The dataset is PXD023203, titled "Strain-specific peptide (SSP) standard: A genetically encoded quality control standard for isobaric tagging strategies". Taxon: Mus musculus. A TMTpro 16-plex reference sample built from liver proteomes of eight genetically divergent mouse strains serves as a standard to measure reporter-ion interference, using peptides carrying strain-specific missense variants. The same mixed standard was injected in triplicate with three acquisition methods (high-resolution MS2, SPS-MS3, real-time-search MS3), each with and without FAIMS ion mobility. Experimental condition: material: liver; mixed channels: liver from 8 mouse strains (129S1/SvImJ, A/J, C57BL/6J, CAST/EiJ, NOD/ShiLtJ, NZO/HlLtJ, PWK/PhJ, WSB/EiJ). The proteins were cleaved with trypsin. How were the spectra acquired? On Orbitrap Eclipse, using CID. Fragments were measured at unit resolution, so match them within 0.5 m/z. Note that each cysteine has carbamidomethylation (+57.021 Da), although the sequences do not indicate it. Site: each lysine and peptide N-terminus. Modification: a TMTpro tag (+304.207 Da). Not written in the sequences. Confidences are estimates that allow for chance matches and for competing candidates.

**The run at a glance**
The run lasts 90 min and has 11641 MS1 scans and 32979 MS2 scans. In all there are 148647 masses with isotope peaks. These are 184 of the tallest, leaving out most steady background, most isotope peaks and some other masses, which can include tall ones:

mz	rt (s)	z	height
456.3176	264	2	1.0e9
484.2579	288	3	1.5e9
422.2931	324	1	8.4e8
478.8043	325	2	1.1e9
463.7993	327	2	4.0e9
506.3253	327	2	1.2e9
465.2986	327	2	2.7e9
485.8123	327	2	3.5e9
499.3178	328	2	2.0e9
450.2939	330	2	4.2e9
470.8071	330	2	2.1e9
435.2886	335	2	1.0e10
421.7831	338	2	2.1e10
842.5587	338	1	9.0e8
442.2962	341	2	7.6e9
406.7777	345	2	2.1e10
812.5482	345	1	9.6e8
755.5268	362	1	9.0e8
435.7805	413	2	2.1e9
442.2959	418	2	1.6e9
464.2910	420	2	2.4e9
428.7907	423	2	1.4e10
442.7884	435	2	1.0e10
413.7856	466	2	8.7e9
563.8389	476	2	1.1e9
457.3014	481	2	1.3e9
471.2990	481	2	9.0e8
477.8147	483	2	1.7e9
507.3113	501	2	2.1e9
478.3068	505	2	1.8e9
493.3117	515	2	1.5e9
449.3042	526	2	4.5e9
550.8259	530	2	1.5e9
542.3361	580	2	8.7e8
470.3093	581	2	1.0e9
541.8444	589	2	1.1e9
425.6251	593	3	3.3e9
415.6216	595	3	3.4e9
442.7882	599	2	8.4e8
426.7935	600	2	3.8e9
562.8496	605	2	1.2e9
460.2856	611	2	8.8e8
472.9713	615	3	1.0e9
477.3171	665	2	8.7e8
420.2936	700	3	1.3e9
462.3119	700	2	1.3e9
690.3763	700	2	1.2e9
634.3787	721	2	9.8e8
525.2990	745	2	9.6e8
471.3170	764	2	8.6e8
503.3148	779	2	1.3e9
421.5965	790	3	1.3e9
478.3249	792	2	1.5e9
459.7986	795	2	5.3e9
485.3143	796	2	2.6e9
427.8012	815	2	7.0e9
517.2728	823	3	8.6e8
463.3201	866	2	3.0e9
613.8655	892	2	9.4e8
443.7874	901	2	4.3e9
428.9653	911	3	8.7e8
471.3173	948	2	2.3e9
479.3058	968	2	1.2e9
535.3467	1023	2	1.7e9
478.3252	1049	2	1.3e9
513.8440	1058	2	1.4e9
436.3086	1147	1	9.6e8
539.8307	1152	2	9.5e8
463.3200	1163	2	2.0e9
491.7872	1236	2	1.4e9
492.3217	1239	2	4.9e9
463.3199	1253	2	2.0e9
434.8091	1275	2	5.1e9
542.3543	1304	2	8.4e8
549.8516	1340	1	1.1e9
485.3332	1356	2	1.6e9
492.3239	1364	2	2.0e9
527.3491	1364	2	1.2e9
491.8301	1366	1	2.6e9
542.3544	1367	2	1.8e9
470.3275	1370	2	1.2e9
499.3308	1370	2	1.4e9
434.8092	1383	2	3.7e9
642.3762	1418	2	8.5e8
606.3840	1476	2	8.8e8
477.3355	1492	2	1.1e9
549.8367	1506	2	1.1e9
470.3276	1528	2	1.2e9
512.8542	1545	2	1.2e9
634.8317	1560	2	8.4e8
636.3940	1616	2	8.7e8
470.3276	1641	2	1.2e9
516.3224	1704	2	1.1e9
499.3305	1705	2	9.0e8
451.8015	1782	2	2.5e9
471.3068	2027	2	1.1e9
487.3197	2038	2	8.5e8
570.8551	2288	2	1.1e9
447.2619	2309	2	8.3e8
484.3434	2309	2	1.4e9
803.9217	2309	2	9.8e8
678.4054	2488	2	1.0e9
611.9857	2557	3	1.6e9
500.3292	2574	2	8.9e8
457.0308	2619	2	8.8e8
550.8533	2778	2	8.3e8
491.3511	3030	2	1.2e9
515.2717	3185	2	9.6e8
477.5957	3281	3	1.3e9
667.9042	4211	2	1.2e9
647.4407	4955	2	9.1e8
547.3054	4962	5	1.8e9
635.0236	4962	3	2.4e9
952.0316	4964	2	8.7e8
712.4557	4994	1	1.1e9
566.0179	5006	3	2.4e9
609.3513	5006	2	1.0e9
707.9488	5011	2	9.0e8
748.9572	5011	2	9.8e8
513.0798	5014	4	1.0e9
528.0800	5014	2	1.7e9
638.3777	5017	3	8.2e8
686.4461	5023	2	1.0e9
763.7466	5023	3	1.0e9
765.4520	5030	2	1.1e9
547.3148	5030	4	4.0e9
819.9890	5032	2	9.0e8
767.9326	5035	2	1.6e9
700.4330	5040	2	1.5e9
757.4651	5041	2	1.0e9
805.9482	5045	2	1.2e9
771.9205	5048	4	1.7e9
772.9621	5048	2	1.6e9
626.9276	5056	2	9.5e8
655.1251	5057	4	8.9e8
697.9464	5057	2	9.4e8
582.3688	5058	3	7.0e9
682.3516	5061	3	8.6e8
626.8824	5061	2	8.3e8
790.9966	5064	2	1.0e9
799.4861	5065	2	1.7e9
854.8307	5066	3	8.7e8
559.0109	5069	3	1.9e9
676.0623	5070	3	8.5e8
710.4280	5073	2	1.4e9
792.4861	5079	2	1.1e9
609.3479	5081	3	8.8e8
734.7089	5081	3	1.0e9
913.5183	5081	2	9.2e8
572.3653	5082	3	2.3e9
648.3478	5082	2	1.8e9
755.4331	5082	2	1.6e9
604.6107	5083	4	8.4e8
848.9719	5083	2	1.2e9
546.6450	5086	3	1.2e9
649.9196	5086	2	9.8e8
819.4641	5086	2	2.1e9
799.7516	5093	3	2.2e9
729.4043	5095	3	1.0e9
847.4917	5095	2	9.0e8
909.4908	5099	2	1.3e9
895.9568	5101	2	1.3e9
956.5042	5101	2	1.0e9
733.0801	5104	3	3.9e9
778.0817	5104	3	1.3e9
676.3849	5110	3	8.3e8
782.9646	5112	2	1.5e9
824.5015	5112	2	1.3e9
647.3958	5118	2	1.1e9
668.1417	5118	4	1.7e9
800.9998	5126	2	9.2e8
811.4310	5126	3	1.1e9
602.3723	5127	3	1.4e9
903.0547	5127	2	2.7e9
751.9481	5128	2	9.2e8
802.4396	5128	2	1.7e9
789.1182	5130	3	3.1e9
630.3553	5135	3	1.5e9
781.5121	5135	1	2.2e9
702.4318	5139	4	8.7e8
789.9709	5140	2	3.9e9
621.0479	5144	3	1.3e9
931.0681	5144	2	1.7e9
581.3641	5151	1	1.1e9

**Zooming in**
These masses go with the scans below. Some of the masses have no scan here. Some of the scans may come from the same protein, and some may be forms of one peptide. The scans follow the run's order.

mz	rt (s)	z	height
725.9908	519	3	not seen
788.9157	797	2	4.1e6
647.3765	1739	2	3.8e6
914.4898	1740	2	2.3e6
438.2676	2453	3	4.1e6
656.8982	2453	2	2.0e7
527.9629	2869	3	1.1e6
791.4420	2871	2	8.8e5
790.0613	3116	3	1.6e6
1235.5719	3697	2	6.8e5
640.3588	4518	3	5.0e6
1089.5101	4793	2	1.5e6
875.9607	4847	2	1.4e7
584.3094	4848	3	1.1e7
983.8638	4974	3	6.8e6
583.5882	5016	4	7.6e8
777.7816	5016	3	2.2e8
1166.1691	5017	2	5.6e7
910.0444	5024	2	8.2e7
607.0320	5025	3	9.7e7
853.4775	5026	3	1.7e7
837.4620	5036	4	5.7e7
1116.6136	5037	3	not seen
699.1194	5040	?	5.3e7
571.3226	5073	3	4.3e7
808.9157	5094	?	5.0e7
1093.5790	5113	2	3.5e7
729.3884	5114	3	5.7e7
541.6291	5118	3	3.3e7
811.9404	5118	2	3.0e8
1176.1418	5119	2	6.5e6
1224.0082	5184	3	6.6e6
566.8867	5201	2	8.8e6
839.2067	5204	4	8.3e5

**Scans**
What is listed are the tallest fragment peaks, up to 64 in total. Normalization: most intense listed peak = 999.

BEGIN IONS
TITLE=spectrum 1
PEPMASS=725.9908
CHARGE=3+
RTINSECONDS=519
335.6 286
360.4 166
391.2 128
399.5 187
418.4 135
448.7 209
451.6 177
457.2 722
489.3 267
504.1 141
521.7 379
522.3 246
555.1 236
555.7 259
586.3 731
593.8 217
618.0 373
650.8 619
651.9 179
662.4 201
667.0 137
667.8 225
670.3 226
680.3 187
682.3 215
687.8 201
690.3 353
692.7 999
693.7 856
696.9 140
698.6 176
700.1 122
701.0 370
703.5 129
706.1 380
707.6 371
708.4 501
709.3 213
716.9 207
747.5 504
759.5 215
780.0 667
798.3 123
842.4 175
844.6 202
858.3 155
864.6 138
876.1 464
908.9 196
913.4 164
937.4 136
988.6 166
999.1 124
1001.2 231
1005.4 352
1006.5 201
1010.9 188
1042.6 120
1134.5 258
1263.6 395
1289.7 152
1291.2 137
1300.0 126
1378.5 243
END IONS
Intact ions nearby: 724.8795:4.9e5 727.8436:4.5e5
Peptide: IHDQDEEEEEEEGQR, very high
Source protein: NSFL1 cofactor p47 (Nsfl1c, Q9CZ44)
Annotated peaks: {"360.4": "y3 +GQR", "489.3": "y4 +E", "747.5": "y6 +EE", "1005.4": "y8 +EE", "1134.5": "y9 +E", "1263.6": "y10 +E", "1378.5": "y11 +D", "690.3": "y11++", "418.4": "b1 +I", "670.3": "b3 +HD", "798.3": "b4 +Q", "913.4": "b5 +D", "457.2": "b5++", "1042.6": "b6 +E", "521.7": "b6++", "586.3": "b7++ +E", "650.8": "b8++ +E", "780.0": "b10++ +EE", "844.6": "b11++ +E", "908.9": "b12++ +E", "937.4": "b13++ +G", "1006.5": "y8 iso1"}

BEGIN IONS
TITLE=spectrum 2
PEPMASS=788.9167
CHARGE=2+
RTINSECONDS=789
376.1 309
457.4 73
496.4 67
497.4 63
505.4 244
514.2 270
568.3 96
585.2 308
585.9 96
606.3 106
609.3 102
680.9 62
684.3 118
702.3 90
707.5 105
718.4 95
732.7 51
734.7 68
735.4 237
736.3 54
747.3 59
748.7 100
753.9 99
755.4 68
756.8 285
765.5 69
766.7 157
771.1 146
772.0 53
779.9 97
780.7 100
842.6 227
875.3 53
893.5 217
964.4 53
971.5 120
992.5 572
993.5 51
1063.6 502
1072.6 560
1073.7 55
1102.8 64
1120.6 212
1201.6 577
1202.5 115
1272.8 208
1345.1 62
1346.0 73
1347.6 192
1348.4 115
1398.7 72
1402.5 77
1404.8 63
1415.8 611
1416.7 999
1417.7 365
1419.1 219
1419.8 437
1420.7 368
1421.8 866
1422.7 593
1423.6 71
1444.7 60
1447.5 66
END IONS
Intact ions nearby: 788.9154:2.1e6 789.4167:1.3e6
Peptide: AETESAVAGPQGR, very high
Source protein: Sedoheptulokinase (Shpk, Q9D5J6)
Annotated peaks: {"457.4": "y4", "514.2": "y5 +G", "585.2": "y6 +A", "684.3": "y7 +V", "755.4": "y8 +A", "842.6": "y9 +S", "971.5": "y10 +E", "1072.6": "y11 +T", "1201.6": "y12 +E", "376.1": "b1 +A", "505.4": "b2 +E", "606.3": "b3 +T", "735.4": "b4 +E", "893.5": "b6 +SA", "992.5": "b7 +V", "1063.6": "b8 +A", "1120.6": "b9 +G", "1402.5": "b12 +PQG", "496.4": "y5-H2O", "568.3": "y6-NH3", "707.5": "a4", "779.9": "prec-H2O++", "736.3": "b4 iso1", "993.5": "b7 iso1", "1073.7": "y11 iso1", "1202.5": "y12 iso1"}

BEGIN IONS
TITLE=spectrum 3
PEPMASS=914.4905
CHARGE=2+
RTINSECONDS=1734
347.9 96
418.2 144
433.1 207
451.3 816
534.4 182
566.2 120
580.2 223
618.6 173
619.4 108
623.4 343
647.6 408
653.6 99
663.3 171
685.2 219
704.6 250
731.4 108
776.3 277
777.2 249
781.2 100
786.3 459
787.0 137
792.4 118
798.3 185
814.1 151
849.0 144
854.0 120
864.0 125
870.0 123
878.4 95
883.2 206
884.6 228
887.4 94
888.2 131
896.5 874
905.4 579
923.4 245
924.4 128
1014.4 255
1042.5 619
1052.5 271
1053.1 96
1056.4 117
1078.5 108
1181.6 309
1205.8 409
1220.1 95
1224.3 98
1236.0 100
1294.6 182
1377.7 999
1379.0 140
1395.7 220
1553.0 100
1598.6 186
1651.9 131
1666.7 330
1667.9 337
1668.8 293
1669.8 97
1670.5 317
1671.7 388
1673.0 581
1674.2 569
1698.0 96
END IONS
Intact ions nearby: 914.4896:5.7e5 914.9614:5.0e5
Peptide: QTLEEHYGDK, very high
Source protein: Ester hydrolase C11orf54 homolog (Q91V76)
Annotated peaks: {"451.3": "y1 +K", "566.2": "y2 +D", "623.4": "y3 +G", "786.3": "y4 +Y", "923.4": "y5 +H", "1052.5": "y6 +E", "1181.6": "y7 +E", "1294.6": "y8 +L", "1395.7": "y9 +T", "433.1": "b1 +Q", "534.4": "b2 +T", "647.6": "b3 +L", "776.3": "b4 +E", "1042.5": "b6 +EH", "1205.8": "b7 +Y", "1377.7": "b9 +GD", "887.4": "b5-H2O", "619.4": "a3", "924.4": "y5 iso1"}

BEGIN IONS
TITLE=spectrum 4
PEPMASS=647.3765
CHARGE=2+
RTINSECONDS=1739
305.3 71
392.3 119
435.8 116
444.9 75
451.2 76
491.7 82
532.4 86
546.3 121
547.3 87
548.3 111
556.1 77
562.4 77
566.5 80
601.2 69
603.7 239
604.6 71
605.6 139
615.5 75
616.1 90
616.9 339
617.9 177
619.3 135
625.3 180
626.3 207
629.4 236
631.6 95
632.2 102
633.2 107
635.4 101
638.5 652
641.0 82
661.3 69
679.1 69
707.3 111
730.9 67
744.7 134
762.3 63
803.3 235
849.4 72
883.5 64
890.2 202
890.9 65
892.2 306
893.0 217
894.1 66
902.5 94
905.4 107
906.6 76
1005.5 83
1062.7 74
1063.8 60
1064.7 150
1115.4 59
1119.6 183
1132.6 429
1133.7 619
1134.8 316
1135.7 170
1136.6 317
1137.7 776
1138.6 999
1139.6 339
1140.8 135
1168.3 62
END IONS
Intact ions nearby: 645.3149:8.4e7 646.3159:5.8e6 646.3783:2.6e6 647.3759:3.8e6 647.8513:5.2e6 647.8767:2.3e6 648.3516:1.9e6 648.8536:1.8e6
Peptide: SVGLTSGVNR, very high
Source protein: Peroxisomal membrane protein 11A (Pex11a, Q9Z211)
Annotated peaks: {"532.4": "y5", "633.2": "y6 +T", "803.3": "y8 +GL", "902.5": "y9 +V", "392.3": "b1 +S", "548.3": "b3 +VG", "661.3": "b4 +L", "762.3": "b5 +T", "849.4": "b6 +S", "1005.5": "b8 +GV", "1119.6": "b9 +N", "615.5": "y6-H2O", "638.5": "prec-H2O++"}

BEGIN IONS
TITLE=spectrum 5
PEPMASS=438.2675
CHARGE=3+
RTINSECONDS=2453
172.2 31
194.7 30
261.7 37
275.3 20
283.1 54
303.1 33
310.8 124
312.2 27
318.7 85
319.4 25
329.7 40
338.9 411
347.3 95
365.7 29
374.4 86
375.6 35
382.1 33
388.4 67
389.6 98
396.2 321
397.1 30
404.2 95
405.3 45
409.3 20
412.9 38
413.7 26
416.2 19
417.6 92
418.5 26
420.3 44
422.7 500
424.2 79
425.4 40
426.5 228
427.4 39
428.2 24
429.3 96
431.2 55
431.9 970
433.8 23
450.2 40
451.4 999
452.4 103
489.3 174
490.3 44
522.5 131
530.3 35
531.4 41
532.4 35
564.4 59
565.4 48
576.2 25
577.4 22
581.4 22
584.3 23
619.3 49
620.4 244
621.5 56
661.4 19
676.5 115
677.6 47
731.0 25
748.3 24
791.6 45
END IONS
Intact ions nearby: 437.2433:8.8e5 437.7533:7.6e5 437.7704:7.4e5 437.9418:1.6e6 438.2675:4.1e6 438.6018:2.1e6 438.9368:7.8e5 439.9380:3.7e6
Peptide: MLAGNAK, high
Source protein: Phosphatidylcholine translocator ABCB4 (Abcb4, P21440)
Annotated peaks: {"451.4": "y1 +K", "522.5": "y2 +A", "318.7": "y3++ +N", "347.3": "y4++ +G", "620.4": "b3 +MLA", "310.8": "b3++", "791.6": "b5 +GN", "396.2": "b5++", "431.9": "b6++ +A", "676.5": "y4-NH3", "422.7": "b6-H2O++", "338.9": "b4++ or y4-NH3++", "452.4": "y1 iso1", "621.5": "b3 iso1"}

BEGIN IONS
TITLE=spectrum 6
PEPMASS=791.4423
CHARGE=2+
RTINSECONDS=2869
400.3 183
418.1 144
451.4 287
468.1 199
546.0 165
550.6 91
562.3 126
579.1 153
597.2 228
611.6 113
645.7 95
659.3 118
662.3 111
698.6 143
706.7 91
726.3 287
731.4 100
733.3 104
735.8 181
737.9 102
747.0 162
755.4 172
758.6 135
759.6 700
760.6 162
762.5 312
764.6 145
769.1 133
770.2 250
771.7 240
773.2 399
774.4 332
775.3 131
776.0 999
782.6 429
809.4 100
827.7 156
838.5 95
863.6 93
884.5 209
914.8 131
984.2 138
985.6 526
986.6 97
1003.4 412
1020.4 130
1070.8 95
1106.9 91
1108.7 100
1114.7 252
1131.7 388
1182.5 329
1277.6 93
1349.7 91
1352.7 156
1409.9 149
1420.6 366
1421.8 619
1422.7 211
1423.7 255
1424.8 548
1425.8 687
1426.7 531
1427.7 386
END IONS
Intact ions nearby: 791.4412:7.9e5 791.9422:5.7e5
Peptide: YETGTFQK, very high
Source protein: Thymidylate kinase (Dtymk, P97930)
Annotated peaks: {"451.4": "y1 +K", "726.3": "y3 +FQ", "884.5": "y5 +GT", "985.6": "y6 +T", "1114.7": "y7 +E", "468.1": "b1 +Y", "597.2": "b2 +E", "698.6": "b3 +T", "755.4": "b4 +G", "1003.4": "b6 +TF", "1131.7": "b7 +Q", "562.3": "y2-NH3", "809.4": "y4-H2O", "838.5": "b5-H2O", "782.6": "prec-H2O++", "986.6": "y6 iso1"}

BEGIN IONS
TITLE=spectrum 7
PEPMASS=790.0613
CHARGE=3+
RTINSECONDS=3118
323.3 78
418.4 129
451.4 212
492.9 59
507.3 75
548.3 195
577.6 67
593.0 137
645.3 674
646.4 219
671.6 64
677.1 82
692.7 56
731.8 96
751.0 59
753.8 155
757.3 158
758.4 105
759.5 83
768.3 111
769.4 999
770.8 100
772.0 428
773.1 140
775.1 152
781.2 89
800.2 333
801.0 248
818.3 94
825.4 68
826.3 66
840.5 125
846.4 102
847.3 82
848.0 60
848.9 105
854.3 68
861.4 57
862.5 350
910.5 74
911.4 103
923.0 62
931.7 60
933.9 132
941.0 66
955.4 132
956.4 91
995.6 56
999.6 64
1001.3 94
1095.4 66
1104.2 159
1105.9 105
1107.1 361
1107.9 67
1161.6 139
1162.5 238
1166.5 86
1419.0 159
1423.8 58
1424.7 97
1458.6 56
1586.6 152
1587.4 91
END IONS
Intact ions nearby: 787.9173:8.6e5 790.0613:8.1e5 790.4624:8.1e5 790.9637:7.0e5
Peptide: SDFDPGQDT(fo)YQHPPK, high
Source protein: Aconitate hydratase, mitochondrial (Aco2, Q99KI0)
Annotated peaks: {"451.4": "y1 +K", "548.3": "y2 +P", "645.3": "y3 +P", "323.3": "y3++", "910.5": "y5 +QH", "800.2": "y11++", "931.7": "y13++ +FD", "507.3": "b2 +SD", "769.4": "b4 +FD", "1166.5": "b8", "1458.6": "b10 +T(fo)Y", "1586.6": "b11 +Q", "862.5": "b12++ +H", "911.4": "b13++ +P", "593.0": "y7-H2O++", "848.9": "y12-H2O++", "646.4": "y3 iso1", "1587.4": "b11 iso1"}

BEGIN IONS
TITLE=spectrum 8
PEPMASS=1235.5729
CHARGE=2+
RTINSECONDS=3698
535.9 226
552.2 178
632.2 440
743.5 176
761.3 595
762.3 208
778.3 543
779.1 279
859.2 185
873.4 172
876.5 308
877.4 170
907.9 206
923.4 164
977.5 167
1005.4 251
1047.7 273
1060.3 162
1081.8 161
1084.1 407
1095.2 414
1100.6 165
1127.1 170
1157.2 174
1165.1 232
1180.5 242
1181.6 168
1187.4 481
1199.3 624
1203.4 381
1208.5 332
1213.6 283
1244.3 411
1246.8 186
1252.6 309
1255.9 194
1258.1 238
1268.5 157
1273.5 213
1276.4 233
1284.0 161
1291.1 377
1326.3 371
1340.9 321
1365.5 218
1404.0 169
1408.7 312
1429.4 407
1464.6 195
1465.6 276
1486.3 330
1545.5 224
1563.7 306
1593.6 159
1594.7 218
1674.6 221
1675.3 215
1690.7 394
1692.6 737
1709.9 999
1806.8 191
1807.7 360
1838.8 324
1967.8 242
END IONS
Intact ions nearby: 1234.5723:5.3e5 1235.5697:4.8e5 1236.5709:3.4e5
Peptide: TEQDETGN(deam)WVEDEEQTVR, high
Source protein: Dihydropyrimidine dehydrogenase [NADP(+)] (Dpyd, Q8CHR6)
Annotated peaks: {"632.2": "y5", "761.3": "y6 +E", "876.5": "y7 +D", "1005.4": "y8 +E", "1563.7": "y13", "1692.6": "y14 +E", "1807.7": "y15 +D", "778.3": "b4", "1180.5": "b8", "1465.6": "b10 +WV", "1594.7": "b11 +E", "1709.9": "b12 +D", "1838.8": "b13 +E", "1967.8": "b14 +E", "743.5": "y6-H2O", "859.2": "y7-NH3", "1273.5": "y10-NH3", "1674.6": "y14-H2O", "762.3": "y6 iso1", "779.1": "b4 iso1", "877.4": "y7 iso1", "1181.6": "b8 iso1"}

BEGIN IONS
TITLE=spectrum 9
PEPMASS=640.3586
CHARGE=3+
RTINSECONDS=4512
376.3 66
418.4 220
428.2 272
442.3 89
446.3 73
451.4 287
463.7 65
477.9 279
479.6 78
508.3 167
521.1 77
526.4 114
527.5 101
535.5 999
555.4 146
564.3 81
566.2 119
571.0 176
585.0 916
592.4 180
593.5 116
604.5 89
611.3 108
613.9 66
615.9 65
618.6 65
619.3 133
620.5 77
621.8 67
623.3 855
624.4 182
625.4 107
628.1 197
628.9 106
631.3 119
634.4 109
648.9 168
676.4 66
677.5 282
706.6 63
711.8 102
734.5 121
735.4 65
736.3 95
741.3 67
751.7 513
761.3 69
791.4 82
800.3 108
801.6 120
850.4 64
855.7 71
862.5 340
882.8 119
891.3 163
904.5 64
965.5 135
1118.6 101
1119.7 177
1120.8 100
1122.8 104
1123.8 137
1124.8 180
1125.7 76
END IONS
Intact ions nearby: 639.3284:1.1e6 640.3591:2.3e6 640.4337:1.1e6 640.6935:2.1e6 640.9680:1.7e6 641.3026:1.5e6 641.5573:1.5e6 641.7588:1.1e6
Peptide: HLWNVDVQGS(fo)K, high
Source protein: Argininosuccinate lyase (Asl, Q91YI0)
Annotated peaks: {"451.4": "y1 +K", "623.3": "y3 +GS(fo)", "751.7": "y4 +Q", "376.3": "y4++", "850.4": "y5 +V", "965.5": "y6 +D", "442.3": "b1 +H", "555.4": "b2 +L", "741.3": "b3 +W", "855.7": "b4 +N", "428.2": "b4++", "477.9": "b5++ +V", "535.5": "b6++ +D", "585.0": "b7++ +V", "648.9": "b8++ +Q", "677.5": "b9++ +G", "526.4": "b6-H2O++", "634.4": "prec-H2O+++", "624.4": "y3 iso1"}

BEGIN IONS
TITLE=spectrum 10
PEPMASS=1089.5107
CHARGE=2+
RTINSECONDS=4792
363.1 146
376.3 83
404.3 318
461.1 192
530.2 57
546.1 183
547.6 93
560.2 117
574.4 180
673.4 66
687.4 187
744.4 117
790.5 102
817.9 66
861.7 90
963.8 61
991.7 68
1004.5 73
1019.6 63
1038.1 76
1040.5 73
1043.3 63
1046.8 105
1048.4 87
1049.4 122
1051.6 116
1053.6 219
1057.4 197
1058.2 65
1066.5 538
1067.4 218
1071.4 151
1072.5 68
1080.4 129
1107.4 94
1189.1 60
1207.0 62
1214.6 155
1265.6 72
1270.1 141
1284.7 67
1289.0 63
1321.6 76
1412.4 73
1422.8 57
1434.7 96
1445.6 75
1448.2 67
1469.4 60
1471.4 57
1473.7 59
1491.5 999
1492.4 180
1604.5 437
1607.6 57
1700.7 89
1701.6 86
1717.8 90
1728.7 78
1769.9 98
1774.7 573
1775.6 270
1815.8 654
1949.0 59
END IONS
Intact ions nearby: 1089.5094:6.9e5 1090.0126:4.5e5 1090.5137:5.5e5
Peptide: VGLIGS(fo)CTNSSYEDMGR, low or VGLIGSCT(fo)NSSYEDMGR, very low or VGLIGSCTNS(fo)SYEDMGR, very low
The doubt is over which residue is modified.
Source protein: Aconitate hydratase, mitochondrial (Aco2, Q99KI0)
Annotated peaks for the leading candidate: {"363.1": "y3 +MGR", "1434.7": "y12", "1491.5": "y13 +G", "1604.5": "y14 +I", "1717.8": "y15 +L", "1774.7": "y16 +G", "404.3": "b1 +V", "574.4": "b3 +GL", "687.4": "b4 +I", "744.4": "b5 +G", "1019.6": "b7 +S(fo)C", "1321.6": "b10 +TNS", "1700.7": "b13 +SYE", "1815.8": "b14 +D", "1040.5": "y9-H2O", "1473.7": "y13-H2O", "376.3": "a1", "546.1": "a3", "461.1": "b2 or y4-NH3", "1080.4": "prec-H2O++", "1492.4": "y13 iso1", "1701.6": "b13 iso1", "1775.6": "y16 iso1"}

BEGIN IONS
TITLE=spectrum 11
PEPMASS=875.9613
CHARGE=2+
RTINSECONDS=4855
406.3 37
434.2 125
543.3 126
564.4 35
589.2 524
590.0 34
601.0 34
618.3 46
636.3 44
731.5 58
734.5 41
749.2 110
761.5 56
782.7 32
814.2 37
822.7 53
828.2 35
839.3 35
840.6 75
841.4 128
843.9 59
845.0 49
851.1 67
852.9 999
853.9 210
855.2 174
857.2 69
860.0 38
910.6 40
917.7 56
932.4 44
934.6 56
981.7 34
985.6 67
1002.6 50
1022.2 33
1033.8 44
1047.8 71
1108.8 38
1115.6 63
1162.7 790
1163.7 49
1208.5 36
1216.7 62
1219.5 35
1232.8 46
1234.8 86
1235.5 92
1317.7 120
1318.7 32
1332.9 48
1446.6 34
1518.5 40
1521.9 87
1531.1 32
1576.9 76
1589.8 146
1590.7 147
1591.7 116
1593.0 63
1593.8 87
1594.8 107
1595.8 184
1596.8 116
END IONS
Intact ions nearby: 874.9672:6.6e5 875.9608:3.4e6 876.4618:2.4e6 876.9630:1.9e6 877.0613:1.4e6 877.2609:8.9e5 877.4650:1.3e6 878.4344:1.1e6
Peptide: ETTIQGLDGLS(fo)ER, high
Source protein: Fructose-bisphosphate aldolase B (Aldob, Q91Y97)
Annotated peaks: {"589.2": "y5", "1002.6": "y9", "1115.6": "y10 +I", "1216.7": "y11 +T", "1317.7": "y12 +T", "434.2": "b1 +E", "636.3": "b3 +TT", "749.2": "b4 +I", "934.6": "b6 +QG", "1047.8": "b7 +L", "1162.7": "b8 +D", "1219.5": "b9 +G", "1332.9": "b10 +L", "1576.9": "b12 +S(fo)E", "618.3": "b3-H2O", "731.5": "b4-H2O", "406.3": "a1", "1163.7": "b8 iso1", "1318.7": "y12 iso1"}

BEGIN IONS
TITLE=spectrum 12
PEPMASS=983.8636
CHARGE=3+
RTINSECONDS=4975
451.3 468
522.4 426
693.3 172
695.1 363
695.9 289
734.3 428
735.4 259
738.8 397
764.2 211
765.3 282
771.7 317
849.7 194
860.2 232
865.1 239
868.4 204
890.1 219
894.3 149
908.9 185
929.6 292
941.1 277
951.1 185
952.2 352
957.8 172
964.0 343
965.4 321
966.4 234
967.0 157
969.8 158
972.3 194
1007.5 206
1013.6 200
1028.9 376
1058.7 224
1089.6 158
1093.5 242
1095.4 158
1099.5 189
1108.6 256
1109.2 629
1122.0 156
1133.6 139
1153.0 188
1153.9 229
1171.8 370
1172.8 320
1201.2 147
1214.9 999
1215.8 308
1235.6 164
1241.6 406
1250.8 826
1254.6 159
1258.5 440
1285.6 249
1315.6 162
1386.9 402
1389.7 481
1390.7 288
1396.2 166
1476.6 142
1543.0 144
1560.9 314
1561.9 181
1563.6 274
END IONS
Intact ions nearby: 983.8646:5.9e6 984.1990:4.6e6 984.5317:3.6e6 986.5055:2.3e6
Peptide: LGSTAPQVLNTSSPAQQAENEAK, very high
Source protein: NSFL1 cofactor p47 (Nsfl1c, Q9CZ44)
Annotated peaks: {"451.3": "y1 +K", "522.4": "y2 +A", "765.3": "y4 +NE", "894.3": "y5 +E", "965.4": "y6 +A", "1093.5": "y7 +Q", "1389.7": "y10 +PAQ", "1476.6": "y11 +S", "738.8": "y11++", "1563.6": "y12 +S", "890.1": "y14++ +NT", "1108.6": "y18++", "734.3": "b5", "1058.7": "b8 +PQV", "1171.8": "b9 +L", "1285.6": "b10 +N", "1386.9": "b11 +T", "1560.9": "b13 +SS", "865.1": "b15++ +PA", "1028.9": "b18++ +QQA", "1214.9": "b21++ +ENE", "735.4": "b5 iso1", "966.4": "y6 iso1", "1172.8": "b9 iso1", "1390.7": "y10 iso1", "1561.9": "b13 iso1"}

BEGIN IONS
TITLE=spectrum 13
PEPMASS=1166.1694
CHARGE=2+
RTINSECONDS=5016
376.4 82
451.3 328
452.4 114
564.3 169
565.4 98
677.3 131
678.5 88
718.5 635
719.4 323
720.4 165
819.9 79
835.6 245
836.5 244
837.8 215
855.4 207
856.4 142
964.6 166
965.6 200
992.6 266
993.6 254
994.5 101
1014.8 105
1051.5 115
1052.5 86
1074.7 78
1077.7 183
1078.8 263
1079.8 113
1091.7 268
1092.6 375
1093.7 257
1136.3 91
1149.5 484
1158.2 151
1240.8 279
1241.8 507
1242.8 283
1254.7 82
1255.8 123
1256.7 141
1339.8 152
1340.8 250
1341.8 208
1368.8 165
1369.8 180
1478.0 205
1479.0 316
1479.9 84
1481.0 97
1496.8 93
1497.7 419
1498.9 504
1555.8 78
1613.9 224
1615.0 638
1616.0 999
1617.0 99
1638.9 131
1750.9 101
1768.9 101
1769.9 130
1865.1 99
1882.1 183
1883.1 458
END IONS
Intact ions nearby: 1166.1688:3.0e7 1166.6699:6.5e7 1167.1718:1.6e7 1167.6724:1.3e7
Peptide: ALNDHHVYLEGTLLK, very high
Source protein: Fructose-bisphosphate aldolase B (Aldob, Q91Y97)
Annotated peaks: {"451.3": "y1 +K", "564.3": "y2 +L", "835.6": "y5 +GTL", "1077.7": "y7 +LE", "1240.8": "y8 +Y", "1339.8": "y9 +V", "1613.9": "y11 +HH", "376.4": "b1 +A", "718.5": "b4 +LND", "855.4": "b5 +H", "992.6": "b6 +H", "1091.7": "b7 +V", "1254.7": "b8 +Y", "1496.8": "b10 +LE", "1074.7": "b7-NH3", "819.9": "b12-NH3++", "1750.9": "b13-NH3", "964.6": "y6 or a6", "452.4": "y1 iso1", "719.4": "b4 iso1", "856.4": "b5 iso1"}

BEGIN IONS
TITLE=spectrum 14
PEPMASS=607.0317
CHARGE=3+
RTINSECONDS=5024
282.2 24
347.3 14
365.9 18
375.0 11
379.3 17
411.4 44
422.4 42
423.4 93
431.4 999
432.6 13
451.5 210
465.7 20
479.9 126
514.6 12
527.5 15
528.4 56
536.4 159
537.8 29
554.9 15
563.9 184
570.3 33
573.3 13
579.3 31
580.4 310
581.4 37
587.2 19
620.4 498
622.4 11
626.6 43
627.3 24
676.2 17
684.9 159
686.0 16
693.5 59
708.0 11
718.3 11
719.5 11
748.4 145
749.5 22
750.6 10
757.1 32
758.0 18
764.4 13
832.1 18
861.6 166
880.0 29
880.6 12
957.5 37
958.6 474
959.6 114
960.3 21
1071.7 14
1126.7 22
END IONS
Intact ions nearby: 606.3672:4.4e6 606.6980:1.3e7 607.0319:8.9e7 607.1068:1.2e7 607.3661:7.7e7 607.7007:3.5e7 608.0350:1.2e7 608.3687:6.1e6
Peptide: VNTEPLPAIEK, very high
Source protein: Phenazine biosynthesis-like domain-containing protein 2 (Pbld2, Q9CXN7) (or a close relative)
Annotated peaks: {"451.5": "y1 +K", "580.4": "y2 +E", "693.5": "y3 +I", "861.6": "y5 +PA", "431.4": "y5++", "1071.7": "y7 +PL", "536.4": "y7++", "748.4": "b4", "423.4": "b5++ +P", "958.6": "b6 +L", "479.9": "b6++", "528.4": "b7++ +P", "1126.7": "b8 +A", "563.9": "b8++", "620.4": "b9++ +I", "684.9": "b10++ +E", "422.4": "y5-H2O++", "957.5": "y6-NH3", "581.4": "y2 iso1", "749.5": "b4 iso1", "959.6": "b6 iso1"}

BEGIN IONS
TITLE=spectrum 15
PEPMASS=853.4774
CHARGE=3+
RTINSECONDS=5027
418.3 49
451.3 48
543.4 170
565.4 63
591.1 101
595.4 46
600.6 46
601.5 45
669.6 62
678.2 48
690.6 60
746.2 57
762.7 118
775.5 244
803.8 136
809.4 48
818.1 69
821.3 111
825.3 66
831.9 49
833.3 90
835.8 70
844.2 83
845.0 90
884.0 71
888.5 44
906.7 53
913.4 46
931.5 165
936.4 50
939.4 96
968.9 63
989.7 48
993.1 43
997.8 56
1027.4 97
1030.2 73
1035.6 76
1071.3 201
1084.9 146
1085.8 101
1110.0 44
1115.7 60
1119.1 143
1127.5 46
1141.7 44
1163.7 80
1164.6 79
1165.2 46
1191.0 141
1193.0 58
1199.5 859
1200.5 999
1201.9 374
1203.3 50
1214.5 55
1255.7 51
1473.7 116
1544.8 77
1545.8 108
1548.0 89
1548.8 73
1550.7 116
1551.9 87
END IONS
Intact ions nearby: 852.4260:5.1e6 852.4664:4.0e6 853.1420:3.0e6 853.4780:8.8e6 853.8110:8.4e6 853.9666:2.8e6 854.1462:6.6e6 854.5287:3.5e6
Peptide: GYQGNN(deam)GAPGSPGVKGGK, very low or GYQGN(deam)NGAPGSPGVKGGK, very low or GYQ(deam)GNNGAPGSPGVKGGK, very low
The doubt is over which residue is modified.
Source protein: Collagen alpha-2(VI) chain (Col6a2, Q02788), if the peptide is right
Annotated peaks for the leading candidate: {"451.3": "y1 +K", "565.4": "y3 +GG", "669.6": "y8++", "939.4": "b6", "1545.8": "y11-NH3"}

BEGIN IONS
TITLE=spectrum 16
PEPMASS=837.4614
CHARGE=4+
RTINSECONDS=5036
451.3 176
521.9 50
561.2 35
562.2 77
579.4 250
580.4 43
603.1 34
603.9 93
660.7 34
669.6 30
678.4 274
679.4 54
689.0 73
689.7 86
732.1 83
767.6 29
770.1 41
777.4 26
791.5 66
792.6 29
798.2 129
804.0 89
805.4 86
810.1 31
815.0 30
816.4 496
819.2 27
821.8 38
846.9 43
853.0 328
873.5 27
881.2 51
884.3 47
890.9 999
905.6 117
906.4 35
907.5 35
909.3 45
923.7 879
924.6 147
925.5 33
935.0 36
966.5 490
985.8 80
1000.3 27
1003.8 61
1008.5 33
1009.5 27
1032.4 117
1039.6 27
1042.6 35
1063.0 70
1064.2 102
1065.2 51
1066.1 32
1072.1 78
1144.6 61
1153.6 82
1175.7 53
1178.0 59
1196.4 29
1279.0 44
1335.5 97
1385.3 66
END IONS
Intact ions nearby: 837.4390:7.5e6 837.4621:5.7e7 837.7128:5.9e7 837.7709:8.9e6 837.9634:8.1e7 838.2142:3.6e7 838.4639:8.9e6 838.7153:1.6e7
Peptide: QTLEEHYGDKPVGMGGTFIVQK, very high
Source protein: Ester hydrolase C11orf54 homolog (Q91V76)
Annotated peaks: {"451.3": "y1 +K", "579.4": "y2 +Q", "678.4": "y3 +V", "791.5": "y4 +I", "1039.6": "y6 +TF", "985.8": "y13++", "1042.6": "b6", "1032.4": "b13++", "732.1": "b14+++ +M", "804.0": "b17+++ +GGT", "853.0": "b18+++ +F", "1335.5": "b19++ +I", "890.9": "b19+++", "923.7": "b20+++ +V", "689.7": "b9++ or y14-H2O+++", "905.6": "b5 or b10++", "966.5": "b21+++ or y21-H2O+++", "1153.6": "y8 or y16++", "580.4": "y2 iso1", "679.4": "y3 iso1", "792.6": "y4 iso1"}

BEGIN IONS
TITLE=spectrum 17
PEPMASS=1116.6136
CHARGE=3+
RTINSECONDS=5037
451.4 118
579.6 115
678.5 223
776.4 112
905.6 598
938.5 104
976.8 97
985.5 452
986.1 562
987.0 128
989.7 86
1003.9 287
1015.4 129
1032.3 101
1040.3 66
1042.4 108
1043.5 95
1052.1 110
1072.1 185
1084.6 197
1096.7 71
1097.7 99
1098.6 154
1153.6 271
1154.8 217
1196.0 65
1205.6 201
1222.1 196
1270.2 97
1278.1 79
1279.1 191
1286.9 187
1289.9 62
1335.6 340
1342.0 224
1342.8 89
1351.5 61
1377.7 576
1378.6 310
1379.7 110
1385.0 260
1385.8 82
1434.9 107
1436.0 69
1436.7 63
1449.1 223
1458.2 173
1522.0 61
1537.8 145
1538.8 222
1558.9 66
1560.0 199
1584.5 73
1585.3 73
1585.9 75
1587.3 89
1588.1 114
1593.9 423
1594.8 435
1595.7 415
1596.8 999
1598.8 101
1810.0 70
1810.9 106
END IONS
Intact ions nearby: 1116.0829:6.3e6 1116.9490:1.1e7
Peptide: QTLEEHYGDKPVGMGGTFIVQK isolated at M+1, high
Source protein: Ester hydrolase C11orf54 homolog (Q91V76)
Annotated peaks: {"451.4": "y1 +K", "678.5": "y3 +VQ", "938.5": "y5 +FI", "1096.7": "y7 +GT", "1537.8": "y12", "985.5": "y13++ +K", "1072.1": "y15++ +GD", "1222.1": "y17++ +HY", "1458.2": "y21++", "776.4": "b4", "1205.6": "b7 +EHY", "1377.7": "b9 +GD", "1810.0": "b10 +K", "1003.9": "b12++ +PV", "1032.3": "b13++ +G", "1097.7": "b14++ +M", "1279.1": "b18++", "1335.6": "b19++ +I", "1385.0": "b20++ +V", "976.8": "y13-H2O++", "1196.0": "b17-H2O++", "905.6": "b5 or b10++", "1153.6": "y8 or y16++", "1342.0": "y19-H2O++ or y10", "1449.1": "b21++ or y21-H2O++", "1378.6": "b9 iso1"}

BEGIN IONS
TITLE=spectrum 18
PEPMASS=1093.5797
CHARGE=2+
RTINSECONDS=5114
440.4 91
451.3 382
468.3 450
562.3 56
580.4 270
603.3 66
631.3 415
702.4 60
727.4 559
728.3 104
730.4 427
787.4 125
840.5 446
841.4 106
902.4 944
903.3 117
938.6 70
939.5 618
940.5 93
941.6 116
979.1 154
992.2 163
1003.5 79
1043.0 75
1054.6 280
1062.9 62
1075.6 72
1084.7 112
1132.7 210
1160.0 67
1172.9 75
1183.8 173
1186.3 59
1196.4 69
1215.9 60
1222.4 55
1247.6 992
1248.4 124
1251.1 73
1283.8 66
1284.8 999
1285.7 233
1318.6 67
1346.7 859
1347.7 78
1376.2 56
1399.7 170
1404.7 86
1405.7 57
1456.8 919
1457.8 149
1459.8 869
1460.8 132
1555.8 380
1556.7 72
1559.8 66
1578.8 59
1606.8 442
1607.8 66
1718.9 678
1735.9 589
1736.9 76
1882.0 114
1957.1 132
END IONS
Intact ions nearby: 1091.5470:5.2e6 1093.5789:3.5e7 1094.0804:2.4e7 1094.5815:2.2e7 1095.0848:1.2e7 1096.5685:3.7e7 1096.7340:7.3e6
Peptide: YYVGDTEDVLFEK, very high
Source protein: 3-hydroxyanthranilate 3,4-dioxygenase (Haao, Q78JT3)
Annotated peaks: {"451.3": "y1 +K", "580.4": "y2 +E", "727.4": "y3 +F", "840.5": "y4 +L", "939.5": "y5 +V", "1054.6": "y6 +D", "1183.8": "y7 +E", "1284.8": "y8 +T", "1399.7": "y9 +D", "1456.8": "y10 +G", "1555.8": "y11 +V", "1718.9": "y12 +Y", "468.3": "b1 +Y", "631.3": "b2 +Y", "730.4": "b3 +V", "787.4": "b4 +G", "902.4": "b5 +D", "1003.5": "b6 +T", "1132.7": "b7 +E", "1247.6": "b8 +D", "1346.7": "b9 +V", "1459.8": "b10 +L", "1606.8": "b11 +F", "1735.9": "b12 +E", "562.3": "y2-H2O", "440.4": "a1", "603.3": "a2", "702.4": "a3", "1578.8": "a11", "1084.7": "prec-H2O++", "728.3": "y3 iso1", "841.4": "y4 iso1", "903.3": "b5 iso1", "940.5": "y5 iso1", "1285.7": "y8 iso1", "1347.7": "b9 iso1", "1457.8": "y10 iso1", "1460.8": "b10 iso1", "1556.7": "y11 iso1", "1607.8": "b11 iso1", "1736.9": "b12 iso1"}

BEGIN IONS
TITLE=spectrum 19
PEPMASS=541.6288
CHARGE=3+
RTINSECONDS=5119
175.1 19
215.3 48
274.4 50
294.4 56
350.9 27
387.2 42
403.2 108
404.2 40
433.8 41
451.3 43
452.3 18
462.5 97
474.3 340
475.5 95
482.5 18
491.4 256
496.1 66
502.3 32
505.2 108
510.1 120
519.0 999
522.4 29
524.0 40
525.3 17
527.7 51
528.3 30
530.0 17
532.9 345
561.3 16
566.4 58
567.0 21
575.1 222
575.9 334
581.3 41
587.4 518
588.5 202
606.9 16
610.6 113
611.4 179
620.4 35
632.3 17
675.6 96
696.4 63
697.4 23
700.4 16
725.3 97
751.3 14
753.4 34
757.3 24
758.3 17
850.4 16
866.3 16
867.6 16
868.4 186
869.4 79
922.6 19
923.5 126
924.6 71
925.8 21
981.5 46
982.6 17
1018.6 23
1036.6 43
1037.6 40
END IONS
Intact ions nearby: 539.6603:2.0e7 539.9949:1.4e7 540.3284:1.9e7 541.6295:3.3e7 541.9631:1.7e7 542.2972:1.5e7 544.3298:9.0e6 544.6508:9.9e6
Peptide: SLDMDGIIAEVR, very high
Source protein: Keratin, type II cytoskeletal 8 (Krt8, P11679) (or a close relative)
Annotated peaks: {"175.1": "y1 +R", "403.2": "y3 +EV", "474.3": "y4 +A", "587.4": "y5 +I", "294.4": "y5++", "700.4": "y6 +I", "350.9": "y6++", "502.3": "y9++ +MDG", "505.2": "b2 +SL", "620.4": "b3 +D", "923.5": "b6 +MDG", "462.5": "b6++", "1036.6": "b7 +I", "519.0": "b7++", "575.1": "b8++ +I", "610.6": "b9++ +A", "675.6": "b10++ +E", "725.3": "b11++ +V", "1018.6": "b7-H2O", "566.4": "b8-H2O++", "404.2": "y3 iso1", "475.5": "y4 iso1", "588.5": "y5 iso1", "924.6": "b6 iso1"}

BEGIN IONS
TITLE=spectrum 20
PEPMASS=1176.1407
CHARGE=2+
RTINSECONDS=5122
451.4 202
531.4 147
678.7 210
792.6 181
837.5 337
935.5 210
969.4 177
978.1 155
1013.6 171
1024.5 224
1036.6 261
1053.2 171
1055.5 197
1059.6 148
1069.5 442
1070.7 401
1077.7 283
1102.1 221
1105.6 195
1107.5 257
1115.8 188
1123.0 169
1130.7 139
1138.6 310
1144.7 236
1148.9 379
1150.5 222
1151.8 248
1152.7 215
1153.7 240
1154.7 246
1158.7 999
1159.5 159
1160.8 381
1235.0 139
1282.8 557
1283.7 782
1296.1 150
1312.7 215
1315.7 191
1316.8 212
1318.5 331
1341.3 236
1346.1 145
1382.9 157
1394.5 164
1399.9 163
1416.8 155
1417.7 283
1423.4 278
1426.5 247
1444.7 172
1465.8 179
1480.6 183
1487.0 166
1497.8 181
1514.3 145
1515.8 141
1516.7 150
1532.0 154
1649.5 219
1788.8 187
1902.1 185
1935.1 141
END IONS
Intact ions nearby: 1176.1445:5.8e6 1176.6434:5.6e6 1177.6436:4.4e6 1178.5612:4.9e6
Peptide: NTNSTLTFVTMSGELK, high
Source protein: Phenazine biosynthesis-like domain-containing protein 2 (Pbld2, Q9CXN7)
Annotated peaks: {"451.4": "y1 +K", "837.5": "y5", "1069.5": "y7 +TM", "1315.7": "y9 +FV", "1416.8": "y10 +T", "935.5": "b6", "1036.6": "b7 +T", "1282.8": "b9 +FV", "1497.8": "b11-NH3"}

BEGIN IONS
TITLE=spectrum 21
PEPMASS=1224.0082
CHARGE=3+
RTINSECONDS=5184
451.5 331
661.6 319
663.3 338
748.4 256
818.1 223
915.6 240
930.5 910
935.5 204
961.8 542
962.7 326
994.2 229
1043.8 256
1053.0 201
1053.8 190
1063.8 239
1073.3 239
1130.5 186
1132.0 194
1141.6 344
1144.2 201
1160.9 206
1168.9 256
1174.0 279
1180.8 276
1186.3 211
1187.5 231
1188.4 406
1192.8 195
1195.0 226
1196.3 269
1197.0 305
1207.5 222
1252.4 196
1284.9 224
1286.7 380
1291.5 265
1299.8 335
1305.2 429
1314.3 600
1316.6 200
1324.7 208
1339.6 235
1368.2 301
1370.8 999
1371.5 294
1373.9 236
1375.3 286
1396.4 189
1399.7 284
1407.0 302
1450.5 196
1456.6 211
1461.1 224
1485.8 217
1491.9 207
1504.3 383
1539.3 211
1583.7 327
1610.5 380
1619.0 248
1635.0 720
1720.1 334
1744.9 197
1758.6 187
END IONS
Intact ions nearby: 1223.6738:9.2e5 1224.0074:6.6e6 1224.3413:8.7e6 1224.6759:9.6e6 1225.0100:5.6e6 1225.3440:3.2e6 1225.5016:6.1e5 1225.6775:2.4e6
Peptide: ESLGEDTGFVGEVLNAIPMLLHIPGLPDK, high
Source protein: Cytochrome P450 2D26 (Cyp2d26, Q8CIM7)
Annotated peaks: {"451.5": "y1 +K", "663.3": "y3 +PD", "930.5": "y6 +PGL", "1043.8": "y7 +I", "1180.8": "y8 +H", "1407.0": "y10 +LL", "1635.0": "y12 +PM", "818.1": "y12++", "1073.3": "y17++", "1368.2": "y23++", "994.2": "y25+++ +ED", "1619.0": "y28++ +SLG", "935.5": "b6", "1339.6": "b10", "961.8": "b16++", "1314.3": "b22++", "1370.8": "b23++ +I", "1504.3": "b26++ +PGL", "1610.5": "b28++ +PD", "1305.2": "b22-H2O++"}

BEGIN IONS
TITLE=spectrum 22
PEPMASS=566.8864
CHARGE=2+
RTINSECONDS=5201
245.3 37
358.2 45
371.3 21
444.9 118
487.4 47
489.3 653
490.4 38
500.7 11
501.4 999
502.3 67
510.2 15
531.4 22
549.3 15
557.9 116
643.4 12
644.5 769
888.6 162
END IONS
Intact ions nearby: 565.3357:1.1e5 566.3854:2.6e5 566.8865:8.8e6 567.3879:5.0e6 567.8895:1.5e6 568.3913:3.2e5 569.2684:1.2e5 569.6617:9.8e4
Peptide: ILIPFLL, very low or LLLPFLL, very low or IIIPFLL, very low or LLIPFLL, very low
Mass alone cannot separate the I and L versions.
Source protein: 3-oxo-5-alpha-steroid 4-dehydrogenase 1 (Srd5a1, Q68FF9) (or a close relative)
Annotated peaks for the leading candidate: {"245.3": "y2 +LL", "489.3": "y4 +PF", "531.4": "b2 +IL", "644.5": "b3 +I", "888.6": "b5 +PF", "557.9": "prec-H2O++", "490.4": "y4 iso1"}

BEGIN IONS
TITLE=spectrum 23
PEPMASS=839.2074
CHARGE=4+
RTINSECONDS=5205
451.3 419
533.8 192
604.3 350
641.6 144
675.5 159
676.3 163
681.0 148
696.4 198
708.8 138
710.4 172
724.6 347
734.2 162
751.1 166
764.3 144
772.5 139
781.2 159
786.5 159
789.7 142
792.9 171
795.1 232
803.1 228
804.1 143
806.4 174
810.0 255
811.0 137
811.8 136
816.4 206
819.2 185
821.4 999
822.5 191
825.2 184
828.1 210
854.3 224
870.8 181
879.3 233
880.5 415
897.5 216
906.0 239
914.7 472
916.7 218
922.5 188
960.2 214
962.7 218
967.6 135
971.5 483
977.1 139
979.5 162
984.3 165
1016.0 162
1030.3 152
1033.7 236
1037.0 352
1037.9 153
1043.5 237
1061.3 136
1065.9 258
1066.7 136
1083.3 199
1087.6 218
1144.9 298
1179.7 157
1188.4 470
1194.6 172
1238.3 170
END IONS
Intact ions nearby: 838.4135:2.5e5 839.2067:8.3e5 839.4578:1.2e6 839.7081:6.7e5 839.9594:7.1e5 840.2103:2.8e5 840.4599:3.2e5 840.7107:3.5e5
Peptide: unassigned

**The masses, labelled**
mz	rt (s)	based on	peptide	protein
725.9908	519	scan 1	IHDQDEEEEEEEGQR	Nsfl1c
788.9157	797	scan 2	AETESAVAGPQGR	Shpk
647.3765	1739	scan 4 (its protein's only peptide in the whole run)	SVGLTSGVNR	Pex11a (rests on one peptide)
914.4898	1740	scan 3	QTLEEHYGDK	Ester hydrolase C11orf54 homolog (Q91V76)
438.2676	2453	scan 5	MLAGNAK	Abcb4
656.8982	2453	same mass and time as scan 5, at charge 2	MLAGNAK	Abcb4
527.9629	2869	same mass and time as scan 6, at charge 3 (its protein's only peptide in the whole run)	YETGTFQK	Dtymk (rests on one peptide)
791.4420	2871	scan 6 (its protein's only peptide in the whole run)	YETGTFQK	Dtymk (rests on one peptide)
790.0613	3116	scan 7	SDFDPGQDT(fo)YQHPPK	Aco2
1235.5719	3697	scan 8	TEQDETGN(deam)WVEDEEQTVR	Dpyd
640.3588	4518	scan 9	HLWNVDVQGS(fo)K	Asl
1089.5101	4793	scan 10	VGLIGS(fo)CTNSSYEDMGR (site uncertain)	Aco2
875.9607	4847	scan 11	ETTIQGLDGLS(fo)ER	Aldob
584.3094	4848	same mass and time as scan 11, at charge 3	ETTIQGLDGLS(fo)ER	Aldob
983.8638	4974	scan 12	LGSTAPQVLNTSSPAQQAENEAK	Nsfl1c
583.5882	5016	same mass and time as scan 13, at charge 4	ALNDHHVYLEGTLLK	Aldob
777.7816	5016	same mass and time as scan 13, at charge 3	ALNDHHVYLEGTLLK	Aldob
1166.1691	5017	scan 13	ALNDHHVYLEGTLLK	Aldob
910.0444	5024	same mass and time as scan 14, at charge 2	VNTEPLPAIEK	Pbld2 (or a close relative)
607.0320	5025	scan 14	VNTEPLPAIEK	Pbld2 (or a close relative)
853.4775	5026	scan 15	GYQGNN(deam)GAPGSPGVKGGK (only a guess)	Col6a2, if the peptide is right
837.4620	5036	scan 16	QTLEEHYGDKPVGMGGTFIVQK	Ester hydrolase C11orf54 homolog (Q91V76)
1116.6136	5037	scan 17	QTLEEHYGDKPVGMGGTFIVQK isolated at M+1	Ester hydrolase C11orf54 homolog (Q91V76)
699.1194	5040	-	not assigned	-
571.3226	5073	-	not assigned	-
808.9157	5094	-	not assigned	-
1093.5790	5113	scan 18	YYVGDTEDVLFEK	Haao
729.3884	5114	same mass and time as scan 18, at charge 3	YYVGDTEDVLFEK	Haao
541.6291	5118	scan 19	SLDMDGIIAEVR	Krt8 (or a close relative)
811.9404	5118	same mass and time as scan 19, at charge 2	SLDMDGIIAEVR	Krt8 (or a close relative)
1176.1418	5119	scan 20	NTNSTLTFVTMSGELK	Pbld2
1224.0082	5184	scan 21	ESLGEDTGFVGEVLNAIPMLLHIPGLPDK	Cyp2d26
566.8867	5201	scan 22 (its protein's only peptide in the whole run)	ILIPFLL (I or L uncertain)	Srd5a1 (or a close relative) (rests on one peptide)
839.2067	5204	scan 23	not assigned	-

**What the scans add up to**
- Scans 1 and 12: 2 peptides of NSFL1 cofactor p47 (Nsfl1c, Q9CZ44). These scans cover residues 79-93 and 260-282 of its 370 residues.
- Scans 3, 16 and 17: 2 peptides of Ester hydrolase C11orf54 homolog (Q91V76). These scans cover residues 190-211 of its 315 residues.
- Scans 7 and 10: 2 peptides of Aconitate hydratase, mitochondrial (Aco2, Q99KI0). These scans cover residues 379-395 and 535-549 of its 780 residues.
- Scans 11 and 13: 2 peptides of Fructose-bisphosphate aldolase B (Aldob, Q91Y97). These scans cover residues 122-134 and 216-230 of its 364 residues.
- Scans 14 and 20: 2 peptides of Phenazine biosynthesis-like domain-containing protein 2 (Pbld2, Q9CXN7). These scans cover residues 96-111 and 179-189 of its 288 residues. 1 of the peptides could also come from a close relative.